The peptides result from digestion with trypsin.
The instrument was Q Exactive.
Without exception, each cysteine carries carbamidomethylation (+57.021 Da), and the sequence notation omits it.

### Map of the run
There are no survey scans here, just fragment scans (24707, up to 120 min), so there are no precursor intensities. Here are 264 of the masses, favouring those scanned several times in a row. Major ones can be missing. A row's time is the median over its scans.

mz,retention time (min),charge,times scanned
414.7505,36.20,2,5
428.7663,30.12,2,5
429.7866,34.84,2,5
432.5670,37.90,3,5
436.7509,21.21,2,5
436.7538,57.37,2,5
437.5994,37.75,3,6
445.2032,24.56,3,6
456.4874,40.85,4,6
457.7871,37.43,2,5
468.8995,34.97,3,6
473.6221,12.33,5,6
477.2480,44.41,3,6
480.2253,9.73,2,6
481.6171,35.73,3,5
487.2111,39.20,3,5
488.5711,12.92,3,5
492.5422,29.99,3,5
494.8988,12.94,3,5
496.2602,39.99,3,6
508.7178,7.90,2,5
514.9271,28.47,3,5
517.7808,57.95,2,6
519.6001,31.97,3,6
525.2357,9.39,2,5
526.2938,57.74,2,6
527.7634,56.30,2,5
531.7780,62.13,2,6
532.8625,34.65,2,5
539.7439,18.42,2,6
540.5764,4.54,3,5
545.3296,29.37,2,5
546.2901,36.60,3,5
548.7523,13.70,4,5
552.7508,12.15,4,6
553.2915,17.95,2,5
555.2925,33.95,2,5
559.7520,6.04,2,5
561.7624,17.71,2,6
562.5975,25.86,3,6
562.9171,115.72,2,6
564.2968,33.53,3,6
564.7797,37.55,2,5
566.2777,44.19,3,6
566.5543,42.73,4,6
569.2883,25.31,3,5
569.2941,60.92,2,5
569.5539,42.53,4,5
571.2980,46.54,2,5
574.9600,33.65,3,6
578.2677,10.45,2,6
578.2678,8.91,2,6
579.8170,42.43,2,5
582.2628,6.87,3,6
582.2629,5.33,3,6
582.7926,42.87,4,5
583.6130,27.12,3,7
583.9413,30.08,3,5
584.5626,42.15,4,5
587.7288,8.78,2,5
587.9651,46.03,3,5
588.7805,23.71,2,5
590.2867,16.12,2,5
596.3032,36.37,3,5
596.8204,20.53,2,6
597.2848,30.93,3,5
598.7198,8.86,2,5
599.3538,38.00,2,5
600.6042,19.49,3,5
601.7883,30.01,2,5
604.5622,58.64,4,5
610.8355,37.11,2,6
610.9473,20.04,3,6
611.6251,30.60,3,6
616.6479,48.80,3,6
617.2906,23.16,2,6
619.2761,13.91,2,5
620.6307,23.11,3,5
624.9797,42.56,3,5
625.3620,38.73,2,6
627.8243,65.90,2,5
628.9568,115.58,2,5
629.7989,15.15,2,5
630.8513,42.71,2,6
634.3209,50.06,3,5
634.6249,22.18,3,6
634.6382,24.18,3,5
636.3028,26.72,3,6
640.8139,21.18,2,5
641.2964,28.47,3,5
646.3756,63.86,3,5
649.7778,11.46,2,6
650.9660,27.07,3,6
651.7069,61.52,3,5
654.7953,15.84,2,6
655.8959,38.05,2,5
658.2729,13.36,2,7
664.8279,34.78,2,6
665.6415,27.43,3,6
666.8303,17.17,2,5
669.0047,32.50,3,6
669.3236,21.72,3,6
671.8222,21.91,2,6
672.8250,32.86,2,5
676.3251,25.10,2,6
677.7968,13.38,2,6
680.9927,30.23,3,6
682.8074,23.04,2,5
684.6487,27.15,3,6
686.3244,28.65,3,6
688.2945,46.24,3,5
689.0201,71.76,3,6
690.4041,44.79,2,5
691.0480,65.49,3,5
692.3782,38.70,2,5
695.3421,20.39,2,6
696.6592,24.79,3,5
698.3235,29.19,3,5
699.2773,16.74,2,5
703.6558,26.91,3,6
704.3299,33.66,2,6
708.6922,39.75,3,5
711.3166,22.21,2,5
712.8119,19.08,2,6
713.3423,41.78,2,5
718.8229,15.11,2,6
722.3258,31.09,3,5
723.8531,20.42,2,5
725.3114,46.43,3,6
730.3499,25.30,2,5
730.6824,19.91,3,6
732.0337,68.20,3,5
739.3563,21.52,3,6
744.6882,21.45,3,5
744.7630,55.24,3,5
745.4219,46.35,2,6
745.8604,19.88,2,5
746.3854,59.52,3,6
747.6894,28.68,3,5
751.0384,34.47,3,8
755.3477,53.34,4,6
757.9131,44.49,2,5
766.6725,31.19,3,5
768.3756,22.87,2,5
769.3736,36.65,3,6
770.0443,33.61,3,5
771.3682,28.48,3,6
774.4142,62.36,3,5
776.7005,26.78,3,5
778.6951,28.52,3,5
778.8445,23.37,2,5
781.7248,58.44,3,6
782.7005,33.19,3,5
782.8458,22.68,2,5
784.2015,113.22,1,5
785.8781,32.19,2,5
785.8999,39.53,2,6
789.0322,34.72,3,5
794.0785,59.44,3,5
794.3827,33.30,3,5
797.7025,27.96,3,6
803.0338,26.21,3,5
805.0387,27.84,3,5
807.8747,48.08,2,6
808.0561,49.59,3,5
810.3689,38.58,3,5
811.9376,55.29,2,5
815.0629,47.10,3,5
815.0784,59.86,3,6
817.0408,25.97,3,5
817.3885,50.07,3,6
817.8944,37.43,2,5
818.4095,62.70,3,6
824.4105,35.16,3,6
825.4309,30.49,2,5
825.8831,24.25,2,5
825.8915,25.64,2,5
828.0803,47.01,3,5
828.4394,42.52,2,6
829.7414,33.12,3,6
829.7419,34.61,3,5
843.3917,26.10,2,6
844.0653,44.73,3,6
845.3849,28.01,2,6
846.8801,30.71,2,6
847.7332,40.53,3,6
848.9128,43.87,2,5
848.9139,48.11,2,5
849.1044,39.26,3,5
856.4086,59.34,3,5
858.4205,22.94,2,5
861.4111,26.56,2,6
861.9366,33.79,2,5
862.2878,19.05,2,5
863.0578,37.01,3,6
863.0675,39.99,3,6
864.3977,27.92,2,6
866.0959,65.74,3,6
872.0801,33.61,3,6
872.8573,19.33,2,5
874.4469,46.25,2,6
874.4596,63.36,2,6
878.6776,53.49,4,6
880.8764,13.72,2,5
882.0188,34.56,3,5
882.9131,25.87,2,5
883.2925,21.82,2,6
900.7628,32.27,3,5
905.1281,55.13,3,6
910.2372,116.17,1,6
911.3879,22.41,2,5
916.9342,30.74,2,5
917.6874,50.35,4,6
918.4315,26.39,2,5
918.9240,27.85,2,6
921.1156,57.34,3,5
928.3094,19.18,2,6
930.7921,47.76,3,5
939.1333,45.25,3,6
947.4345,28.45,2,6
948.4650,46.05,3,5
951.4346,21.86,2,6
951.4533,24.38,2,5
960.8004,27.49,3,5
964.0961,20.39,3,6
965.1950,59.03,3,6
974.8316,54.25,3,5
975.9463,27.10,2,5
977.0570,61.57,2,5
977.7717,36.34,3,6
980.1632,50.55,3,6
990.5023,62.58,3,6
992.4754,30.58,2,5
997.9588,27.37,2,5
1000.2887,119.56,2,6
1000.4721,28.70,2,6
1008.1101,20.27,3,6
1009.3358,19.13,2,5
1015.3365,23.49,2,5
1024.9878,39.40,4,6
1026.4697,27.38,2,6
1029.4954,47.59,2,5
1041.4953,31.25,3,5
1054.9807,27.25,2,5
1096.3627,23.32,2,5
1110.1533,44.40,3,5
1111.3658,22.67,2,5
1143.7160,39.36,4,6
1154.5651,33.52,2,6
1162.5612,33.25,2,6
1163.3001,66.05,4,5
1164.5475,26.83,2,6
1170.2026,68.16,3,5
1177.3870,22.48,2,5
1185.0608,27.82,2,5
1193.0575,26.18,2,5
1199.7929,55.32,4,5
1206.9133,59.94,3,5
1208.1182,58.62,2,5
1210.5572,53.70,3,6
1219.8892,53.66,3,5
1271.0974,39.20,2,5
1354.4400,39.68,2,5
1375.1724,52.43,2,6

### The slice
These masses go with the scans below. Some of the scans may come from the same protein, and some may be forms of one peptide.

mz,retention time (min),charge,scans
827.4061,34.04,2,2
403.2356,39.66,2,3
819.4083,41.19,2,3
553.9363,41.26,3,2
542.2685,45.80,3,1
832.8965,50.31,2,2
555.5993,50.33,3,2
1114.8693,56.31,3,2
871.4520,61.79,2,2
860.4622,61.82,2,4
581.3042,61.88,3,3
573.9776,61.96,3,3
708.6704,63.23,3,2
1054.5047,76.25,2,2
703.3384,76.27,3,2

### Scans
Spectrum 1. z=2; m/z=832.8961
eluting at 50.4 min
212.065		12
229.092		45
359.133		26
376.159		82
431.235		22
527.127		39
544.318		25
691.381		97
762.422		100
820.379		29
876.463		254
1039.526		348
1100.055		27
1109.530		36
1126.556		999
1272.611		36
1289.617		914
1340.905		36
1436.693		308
Peptide matches:
#1 NNFYSYNAFINAAR, probability 0.99
Matched peaks: 212.07 b2-NH3, 229.09 b2, 359.13 b3-NH3, 376.16 b3, 431.24 y4, 544.32 y5, 691.38 y6, 762.42 y7, 876.46 y8, 1039.53 y9, 1109.53 y10-NH3, 1126.56 y10, 1289.62 y11, 1436.69 y12

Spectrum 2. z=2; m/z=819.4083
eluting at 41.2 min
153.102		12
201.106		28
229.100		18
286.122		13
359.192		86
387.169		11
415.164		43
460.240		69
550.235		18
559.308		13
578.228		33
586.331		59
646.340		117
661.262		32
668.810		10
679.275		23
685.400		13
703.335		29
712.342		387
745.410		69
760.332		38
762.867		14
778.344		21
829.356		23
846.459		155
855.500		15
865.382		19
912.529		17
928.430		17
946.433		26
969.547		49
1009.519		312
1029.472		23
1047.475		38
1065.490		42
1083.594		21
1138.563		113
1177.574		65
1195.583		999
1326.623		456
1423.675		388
Peptide matches:
#1 LTPMGEYTVSVTPDK, probability 0.99
Matched peaks: 201.11 int. PM-CO, 229.10 int. PM, 286.12 int. PMG, 359.19 y3, 387.17 int. TPMG, 415.16 int. PMGE, 460.24 y4, 559.31 y5, 578.23 int. PMGEY, 646.34 y6, 679.28 int. PMGEYT, 703.34 y13-H2O²⁺, 712.34 y13²⁺, 745.41 y7, 762.87 y14²⁺, 846.46 y8, 1009.52 y9, 1138.56 y10, 1177.57 y11-H2O, 1195.58 y11, 1326.62 y12, 1423.68 y13

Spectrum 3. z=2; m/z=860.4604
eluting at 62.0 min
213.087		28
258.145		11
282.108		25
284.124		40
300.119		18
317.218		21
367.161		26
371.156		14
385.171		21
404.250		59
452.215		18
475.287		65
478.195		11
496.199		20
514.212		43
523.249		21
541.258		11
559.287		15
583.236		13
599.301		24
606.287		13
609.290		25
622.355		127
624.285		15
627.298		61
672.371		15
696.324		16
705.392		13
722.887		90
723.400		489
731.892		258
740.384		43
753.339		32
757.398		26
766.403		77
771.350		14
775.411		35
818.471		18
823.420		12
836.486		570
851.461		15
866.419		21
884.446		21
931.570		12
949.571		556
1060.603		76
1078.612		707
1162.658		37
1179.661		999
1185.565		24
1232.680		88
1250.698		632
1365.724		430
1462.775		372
Peptide matches:
#1 LGSPDATELLTFASGLK, probability 0.99
Matched peaks: 213.09 int. PD, 258.15 b3, 282.11 int. SPD-H2O, 284.12 int. PDA, 300.12 int. SPD, 317.22 y3, 371.16 int. SPDA, 385.17 int. PDAT, 404.25 y4, 452.22 b5-H2O, 475.29 y5, 514.21 int. PDATE, 523.25 b6-H2O, 541.26 b6, 622.36 y6, 627.30 int. PDATEL, 705.39 y7-H2O, 722.89 y14-H2O²⁺, 723.40 y7, 731.89 y14²⁺, 753.34 b8-H2O, 766.40 y15-H2O²⁺, 771.35 b8, 775.41 y15²⁺, 818.47 y8-H2O, 836.49 y8, 851.46 p-H2O²⁺, 866.42 b9-H2O, 949.57 y9, 1060.60 y10-H2O, 1078.61 y10, 1179.66 y11, 1232.68 y12-H2O, 1250.70 y12, 1365.72 y13, 1462.78 y14

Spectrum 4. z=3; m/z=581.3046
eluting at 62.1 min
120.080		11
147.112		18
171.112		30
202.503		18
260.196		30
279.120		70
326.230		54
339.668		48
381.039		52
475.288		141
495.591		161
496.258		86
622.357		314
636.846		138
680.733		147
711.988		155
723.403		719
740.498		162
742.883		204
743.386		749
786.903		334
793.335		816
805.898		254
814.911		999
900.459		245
Compared with scan 3, the neutral mass is about 21.99 Da heavier. Shared peaks include that scan's y5, y6 and y7. Shifted by that mass, divided by the ion's charge: scan 3's b8 to 793.34, y14²⁺ to 742.88.
Peptide matches:
#1 LGSPDATELLTFASGLK and a sodium ion in place of a proton (+21.982 Da), position not fixed by the fragments, probability 0.90
Matched peaks: 120.08 immonium F, 147.11 y1, 171.11 b2, 260.20 y2, 475.29 y5, 495.59 y14³⁺, 622.36 y6, 636.85 y12²⁺, 723.40 y7, 742.88 y14²⁺, 793.34 b8, 805.90 y16-H2O²⁺, 814.91 y16²⁺

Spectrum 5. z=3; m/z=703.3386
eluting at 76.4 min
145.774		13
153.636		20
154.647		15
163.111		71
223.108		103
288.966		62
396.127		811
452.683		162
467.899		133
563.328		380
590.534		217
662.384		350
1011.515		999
Peptide matches:
#1 SYSNNPSSFISDFVTAMIK, probability 0.60
Matched peaks: 223.11 a2, 563.33 y5, 662.38 y6, 1011.52 y9

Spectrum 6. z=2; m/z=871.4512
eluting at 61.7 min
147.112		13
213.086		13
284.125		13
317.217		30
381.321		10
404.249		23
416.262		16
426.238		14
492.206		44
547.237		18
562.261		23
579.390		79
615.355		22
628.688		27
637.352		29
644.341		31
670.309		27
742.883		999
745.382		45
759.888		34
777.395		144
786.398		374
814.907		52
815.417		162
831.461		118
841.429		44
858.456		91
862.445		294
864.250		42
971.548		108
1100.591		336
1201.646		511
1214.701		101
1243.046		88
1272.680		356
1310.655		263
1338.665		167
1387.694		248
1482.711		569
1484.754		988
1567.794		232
Peptide matches: no reliable match

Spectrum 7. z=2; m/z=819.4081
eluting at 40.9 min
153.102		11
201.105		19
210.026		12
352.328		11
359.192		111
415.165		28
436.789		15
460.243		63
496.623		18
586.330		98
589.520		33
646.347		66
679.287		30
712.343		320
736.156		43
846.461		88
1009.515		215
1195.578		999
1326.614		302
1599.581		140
Same precursor as scan 2 and at about the same time. The peaks in common include scan 2's y3, y4, y6, y8, y9, y11, y12 and y13²⁺.
Peptide matches:
#1 LTPMGEYTVSVTPDK, probability 0.99
Matched peaks: 359.19 y3, 415.17 int. PMGE, 460.24 y4, 646.35 y6, 712.34 y13²⁺, 846.46 y8, 1009.52 y9, 1195.58 y11, 1326.61 y12

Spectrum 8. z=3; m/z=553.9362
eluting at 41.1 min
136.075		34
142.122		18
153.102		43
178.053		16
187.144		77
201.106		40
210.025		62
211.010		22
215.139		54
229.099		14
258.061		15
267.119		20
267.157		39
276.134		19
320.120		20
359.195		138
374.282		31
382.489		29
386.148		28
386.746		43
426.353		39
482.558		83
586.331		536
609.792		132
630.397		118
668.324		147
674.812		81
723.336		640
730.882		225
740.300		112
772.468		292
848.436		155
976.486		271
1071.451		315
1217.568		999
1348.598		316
Peptide matches:
#1 LTPMGEYTVSVTPDK with a sodium ion in place of a proton (+21.982 Da) (unlocalised), probability 0.30
Matched peaks: 136.08 immonium Y, 187.14 a2, 201.11 int. PM-CO, 215.14 b2, 229.10 int. PM, 482.56 y13³⁺, 668.32 y6, 674.81 y12²⁺, 723.34 y13²⁺, 1217.57 y11, 1348.60 y12

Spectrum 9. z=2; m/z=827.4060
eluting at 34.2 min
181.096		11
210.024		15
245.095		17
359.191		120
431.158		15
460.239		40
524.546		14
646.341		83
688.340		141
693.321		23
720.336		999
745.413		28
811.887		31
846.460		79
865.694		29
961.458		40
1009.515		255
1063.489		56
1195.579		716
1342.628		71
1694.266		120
Against scan 2, the neutral mass is about 16.00 Da heavier. The peaks in common include that scan's y3, y4, y6, y7, y8, y9 and y11. Moved by the same mass, divided by the ion's charge: that scan's y12 to 1342.63, y13²⁺ to 720.34.
Peptide matches:
#1 LTPM[+15.9949]GEYTVSVTPDK, probability 0.99
Matched peaks: 245.10 int. PM[+15.9949], 359.19 y3, 431.16 int. PM[+15.9949]GE, 460.24 y4, 646.34 y6, 688.34 y13-CH4SO²⁺, 720.34 y13²⁺, 745.41 y7, 846.46 y8, 1009.52 y9, 1195.58 y11, 1342.63 y12

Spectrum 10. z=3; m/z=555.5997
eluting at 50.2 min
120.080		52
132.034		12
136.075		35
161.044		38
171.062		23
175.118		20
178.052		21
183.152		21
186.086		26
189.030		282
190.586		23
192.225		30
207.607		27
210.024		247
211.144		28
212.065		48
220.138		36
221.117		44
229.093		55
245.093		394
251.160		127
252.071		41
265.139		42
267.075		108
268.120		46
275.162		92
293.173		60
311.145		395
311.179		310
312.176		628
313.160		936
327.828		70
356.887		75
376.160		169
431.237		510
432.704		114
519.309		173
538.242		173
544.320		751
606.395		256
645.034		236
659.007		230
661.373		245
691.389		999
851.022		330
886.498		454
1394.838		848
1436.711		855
The same neutral mass as scan 1, at another charge and at about the same time. Shared peaks include scan 1's b2, b3, y4, y5, y6 and y12.
Peptide matches:
#1 NNFYSYNAFINAAR, probability 0.90
Matched peaks: 120.08 immonium F, 136.08 immonium Y, 175.12 y1, 207.61 y4-NH3²⁺, 212.07 b2-NH3, 229.09 b2, 376.16 b3, 431.24 y4, 544.32 y5, 691.39 y6, 1436.71 y12

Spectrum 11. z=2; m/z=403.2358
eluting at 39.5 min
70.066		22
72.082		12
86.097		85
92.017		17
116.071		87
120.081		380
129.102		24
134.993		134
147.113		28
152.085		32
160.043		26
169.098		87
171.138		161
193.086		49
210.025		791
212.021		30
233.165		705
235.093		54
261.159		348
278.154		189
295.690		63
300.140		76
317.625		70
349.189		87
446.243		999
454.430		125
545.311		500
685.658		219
Peptide matches:
#1 FLVPAMK, probability 0.85
Matched peaks: 70.07 immonium P, 72.08 immonium V, 86.10 immonium L/I, 120.08 immonium F, 129.10 y1-H2O, 147.11 y1, 169.10 int. PA, 233.17 a2, 261.16 b2, 278.15 y2, 300.14 int. PAM, 349.19 y3, 446.24 y4, 545.31 y5

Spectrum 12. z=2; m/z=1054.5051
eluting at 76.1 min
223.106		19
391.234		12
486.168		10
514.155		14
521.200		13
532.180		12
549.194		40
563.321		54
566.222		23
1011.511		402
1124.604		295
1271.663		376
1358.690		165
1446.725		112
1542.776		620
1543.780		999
Peptide matches:
#1 SYSNNPSSFISDFVTAMIK, probability 0.90
Matched peaks: 223.11 a2, 391.23 y3, 549.19 b5-NH3, 563.32 y5, 566.22 b5, 1011.51 y9, 1124.60 y10, 1271.66 y11, 1358.69 y12, 1542.78 y14, 1543.78 y14 13C

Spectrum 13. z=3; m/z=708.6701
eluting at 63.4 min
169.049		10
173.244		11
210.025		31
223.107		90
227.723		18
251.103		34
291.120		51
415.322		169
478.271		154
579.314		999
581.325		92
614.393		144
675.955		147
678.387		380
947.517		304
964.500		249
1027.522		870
Peptide matches:
#1 SYSNNPSSFISDFVTAM[+15.9949]IK, probability 0.90
Matched peaks: 223.11 a2, 251.10 b2, 478.27 y4, 579.31 y5, 614.39 y6-CH4SO, 678.39 y6, 1027.52 y9

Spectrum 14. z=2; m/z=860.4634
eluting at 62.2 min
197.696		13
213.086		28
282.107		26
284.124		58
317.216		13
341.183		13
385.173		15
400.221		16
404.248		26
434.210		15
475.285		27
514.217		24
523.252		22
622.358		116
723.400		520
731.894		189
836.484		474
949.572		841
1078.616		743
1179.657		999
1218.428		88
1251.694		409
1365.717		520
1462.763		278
Same precursor as scan 3 and at about the same time. The peaks in common include scan 3's y7, y8, y9, y10, y11, y13, y14 and y14²⁺.
Peptide matches:
#1 LGSPDATELLTFASGLK, probability 0.99
Matched peaks: 213.09 int. PD, 284.12 int. PDA, 317.22 y3, 385.17 int. PDAT, 404.25 y4, 475.29 y5, 523.25 b6-H2O, 622.36 y6, 723.40 y7, 731.89 y14²⁺, 836.48 y8, 949.57 y9, 1078.62 y10, 1179.66 y11, 1365.72 y13, 1462.76 y14

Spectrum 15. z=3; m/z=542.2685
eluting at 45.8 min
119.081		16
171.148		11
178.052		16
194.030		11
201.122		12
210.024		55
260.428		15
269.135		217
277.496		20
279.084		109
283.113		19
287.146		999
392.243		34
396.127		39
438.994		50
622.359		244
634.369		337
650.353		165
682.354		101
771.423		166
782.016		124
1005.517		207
Peptide matches:
#1 TCSASLSFHVVNFR, probability 0.90
Matched peaks: 634.37 y5, 682.35 y12²⁺, 771.42 y6, 1005.52 y8

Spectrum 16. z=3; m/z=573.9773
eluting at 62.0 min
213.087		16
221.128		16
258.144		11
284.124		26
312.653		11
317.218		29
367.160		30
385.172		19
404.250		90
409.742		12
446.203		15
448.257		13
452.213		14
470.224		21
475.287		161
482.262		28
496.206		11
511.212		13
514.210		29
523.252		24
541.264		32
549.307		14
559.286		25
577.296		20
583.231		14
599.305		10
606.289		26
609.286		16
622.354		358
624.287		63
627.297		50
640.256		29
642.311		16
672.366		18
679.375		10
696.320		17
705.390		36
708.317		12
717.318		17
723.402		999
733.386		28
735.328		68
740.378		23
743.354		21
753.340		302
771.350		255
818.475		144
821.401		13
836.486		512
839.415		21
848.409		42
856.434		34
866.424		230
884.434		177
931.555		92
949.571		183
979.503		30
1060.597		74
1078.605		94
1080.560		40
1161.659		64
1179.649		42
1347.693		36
Same neutral mass as scan 14, at another charge and at about the same time. Recurring here: that scan's y4, y5, y6, y7, y8, y9, y10 and y11.
Peptide matches:
#1 LGSPDATELLTFASGLK, probability 0.99
Matched peaks: 213.09 int. PD, 258.14 b3, 284.12 int. PDA, 317.22 y3, 385.17 int. PDAT, 404.25 y4, 409.74 y8-H2O²⁺, 452.21 b5-H2O, 470.22 b5, 475.29 y5, 514.21 int. PDATE, 523.25 b6-H2O, 541.26 b6, 622.35 y6, 627.30 int. PDATEL, 642.31 b7, 705.39 y7-H2O, 723.40 y7, 743.35 a8, 753.34 b8-H2O, 771.35 b8, 818.48 y8-H2O, 836.49 y8, 856.43 a9, 866.42 b9-H2O, 884.43 b9, 931.56 y9-H2O, 949.57 y9, 979.50 b10-H2O, 1060.60 y10-H2O, 1078.61 y10, 1080.56 b11-H2O, 1161.66 y11-H2O, 1179.65 y11

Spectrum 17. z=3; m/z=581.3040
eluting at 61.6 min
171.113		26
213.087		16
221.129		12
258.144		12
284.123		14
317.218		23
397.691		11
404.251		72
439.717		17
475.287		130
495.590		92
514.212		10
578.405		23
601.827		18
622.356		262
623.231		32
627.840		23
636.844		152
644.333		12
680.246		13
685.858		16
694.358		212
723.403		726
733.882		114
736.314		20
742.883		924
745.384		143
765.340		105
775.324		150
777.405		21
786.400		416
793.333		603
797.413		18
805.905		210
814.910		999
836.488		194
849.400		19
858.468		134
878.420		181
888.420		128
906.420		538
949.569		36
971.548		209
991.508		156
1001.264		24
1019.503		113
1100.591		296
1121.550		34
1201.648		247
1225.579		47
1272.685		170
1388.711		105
The same precursor as scan 4. Shared peaks include that scan's b8, y5, y6, y7, y12²⁺, y14²⁺, y14³⁺ and y16²⁺.
Peptide matches:
#1 LGSPDATELLTFASGLK with a sodium ion in place of a proton (+21.982 Da) (unlocalised), probability 0.90
Matched peaks: 171.11 b2, 213.09 int. PD, 258.14 b3, 284.12 int. PDA, 317.22 y3, 404.25 y4, 475.29 y5, 495.59 y14³⁺, 622.36 y6, 627.84 y12-H2O²⁺, 636.84 y12²⁺, 694.36 y13²⁺, 723.40 y7, 733.88 y14-H2O²⁺, 742.88 y14²⁺, 765.34 a8, 775.32 b8-H2O, 786.40 y15²⁺, 793.33 b8, 805.91 y16-H2O²⁺, 814.91 y16²⁺, 836.49 y8, 878.42 a9, 906.42 b9, 949.57 y9, 991.51 a10, 1019.50 b10, 1100.59 y10, 1201.65 y11, 1272.69 y12

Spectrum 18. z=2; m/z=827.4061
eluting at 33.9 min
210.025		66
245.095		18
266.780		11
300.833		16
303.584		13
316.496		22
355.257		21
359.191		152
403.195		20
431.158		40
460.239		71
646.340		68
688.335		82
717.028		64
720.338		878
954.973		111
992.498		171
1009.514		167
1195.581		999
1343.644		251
The same precursor as scan 9 and at about the same time. The peaks in common include scan 9's y3, y4, y6, y9, y11 and y13²⁺.
Peptide matches:
#1 LTPM[+15.9949]GEYTVSVTPDK, probability 0.90
Matched peaks: 245.10 int. PM[+15.9949], 359.19 y3, 431.16 int. PM[+15.9949]GE, 460.24 y4, 646.34 y6, 688.34 y13-CH4SO²⁺, 720.34 y13²⁺, 992.50 y9-NH3, 1009.51 y9, 1195.58 y11

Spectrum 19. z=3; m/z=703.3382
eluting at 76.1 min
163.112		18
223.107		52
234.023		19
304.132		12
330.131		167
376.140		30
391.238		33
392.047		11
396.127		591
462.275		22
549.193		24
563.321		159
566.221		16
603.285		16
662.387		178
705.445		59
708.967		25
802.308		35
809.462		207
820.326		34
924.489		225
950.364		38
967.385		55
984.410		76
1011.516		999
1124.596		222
Same neutral mass as scan 12, in a different charge state and at about the same time. The peaks in common include scan 12's b5, y3, y5, y9 and y10.
Peptide matches:
#1 SYSNNPSSFISDFVTAMIK, probability 0.99
Matched peaks: 223.11 a2, 304.13 int. TAM, 391.24 y3, 462.28 y4, 549.19 b5-NH3, 563.32 y5, 566.22 b5, 662.39 y6, 809.46 y7, 820.33 b8-NH3, 924.49 y8, 967.39 b9-NH3, 984.41 b9, 1011.52 y9, 1124.60 y10

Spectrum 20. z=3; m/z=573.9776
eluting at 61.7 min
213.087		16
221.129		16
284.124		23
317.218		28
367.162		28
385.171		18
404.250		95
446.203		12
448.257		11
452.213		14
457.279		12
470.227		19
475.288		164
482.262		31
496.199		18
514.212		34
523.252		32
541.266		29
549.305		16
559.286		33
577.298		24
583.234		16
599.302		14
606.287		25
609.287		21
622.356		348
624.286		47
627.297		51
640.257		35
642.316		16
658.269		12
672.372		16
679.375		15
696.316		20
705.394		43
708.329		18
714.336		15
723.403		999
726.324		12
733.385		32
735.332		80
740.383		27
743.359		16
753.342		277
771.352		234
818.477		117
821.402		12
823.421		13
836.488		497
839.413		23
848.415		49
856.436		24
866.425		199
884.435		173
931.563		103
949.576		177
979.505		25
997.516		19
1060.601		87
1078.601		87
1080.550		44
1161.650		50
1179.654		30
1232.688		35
Same precursor as scan 16 and at about the same time. The peaks in common include that scan's y4, y5, y6, y7, y8, y9, y10 and y11.
Peptide matches:
#1 LGSPDATELLTFASGLK, probability 0.99
Matched peaks: 213.09 int. PD, 284.12 int. PDA, 317.22 y3, 385.17 int. PDAT, 404.25 y4, 452.21 b5-H2O, 457.28 y5-H2O, 470.23 b5, 475.29 y5, 514.21 int. PDATE, 523.25 b6-H2O, 541.27 b6, 622.36 y6, 627.30 int. PDATEL, 642.32 b7, 705.39 y7-H2O, 723.40 y7, 743.36 a8, 753.34 b8-H2O, 771.35 b8, 818.48 y8-H2O, 836.49 y8, 856.44 a9, 866.43 b9-H2O, 884.44 b9, 931.56 y9-H2O, 949.58 y9, 979.51 b10-H2O, 997.52 b10, 1060.60 y10-H2O, 1078.60 y10, 1080.55 b11-H2O, 1161.65 y11-H2O, 1179.65 y11, 1232.69 y12-H2O

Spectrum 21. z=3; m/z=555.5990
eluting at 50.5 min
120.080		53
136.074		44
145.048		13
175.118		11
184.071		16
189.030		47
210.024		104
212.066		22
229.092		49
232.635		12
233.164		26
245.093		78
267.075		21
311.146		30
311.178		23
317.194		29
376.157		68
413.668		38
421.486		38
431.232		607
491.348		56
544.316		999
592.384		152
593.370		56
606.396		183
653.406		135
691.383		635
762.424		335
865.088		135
The same precursor as scan 10 and at about the same time. The peaks in common include scan 10's b2, b3, y1, y4, y5 and y6.
Peptide matches:
#1 NNFYSYNAFINAAR, probability 0.99
Matched peaks: 120.08 immonium F, 136.07 immonium Y, 175.12 y1, 212.07 b2-NH3, 229.09 b2, 317.19 y3, 376.16 b3, 431.23 y4, 544.32 y5, 691.38 y6, 762.42 y7

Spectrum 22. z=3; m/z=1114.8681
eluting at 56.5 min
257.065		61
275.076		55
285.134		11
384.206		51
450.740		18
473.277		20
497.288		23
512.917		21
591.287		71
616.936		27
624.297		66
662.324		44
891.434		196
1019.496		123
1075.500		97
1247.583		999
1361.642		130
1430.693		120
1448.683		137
Peptide matches:
#1 FHVLPQYFSLSQFQTASNPMQTQAGGTSNR, probability 0.90
Matched peaks: 285.13 b2, 384.21 b3, 497.29 b4, 591.29 y6, 624.30 y12²⁺, 662.32 y7, 891.43 y9, 1019.50 y10, 1247.58 y12, 1361.64 y13, 1448.68 y14

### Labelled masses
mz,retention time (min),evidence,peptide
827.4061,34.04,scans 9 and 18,LTPM[+15.9949]GEYTVSVTPDK
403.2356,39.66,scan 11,FLVPAMK
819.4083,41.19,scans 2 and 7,LTPMGEYTVSVTPDK
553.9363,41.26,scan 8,"LTPMGEYTVSVTPDK and a sodium ion in place of a proton (+21.982 Da), position not fixed by the fragments (only a guess)"
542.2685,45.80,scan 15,TCSASLSFHVVNFR
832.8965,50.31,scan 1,NNFYSYNAFINAAR
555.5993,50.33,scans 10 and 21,NNFYSYNAFINAAR
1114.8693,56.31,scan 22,FHVLPQYFSLSQFQTASNPMQTQAGGTSNR
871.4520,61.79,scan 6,unknown
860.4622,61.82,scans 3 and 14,LGSPDATELLTFASGLK
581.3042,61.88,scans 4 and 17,LGSPDATELLTFASGLK with a sodium ion in place of a proton (+21.982 Da); the site is not settled
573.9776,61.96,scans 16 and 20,LGSPDATELLTFASGLK
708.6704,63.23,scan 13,SYSNNPSSFISDFVTAM[+15.9949]IK
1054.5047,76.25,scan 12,SYSNNPSSFISDFVTAMIK
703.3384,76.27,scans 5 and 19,SYSNNPSSFISDFVTAMIK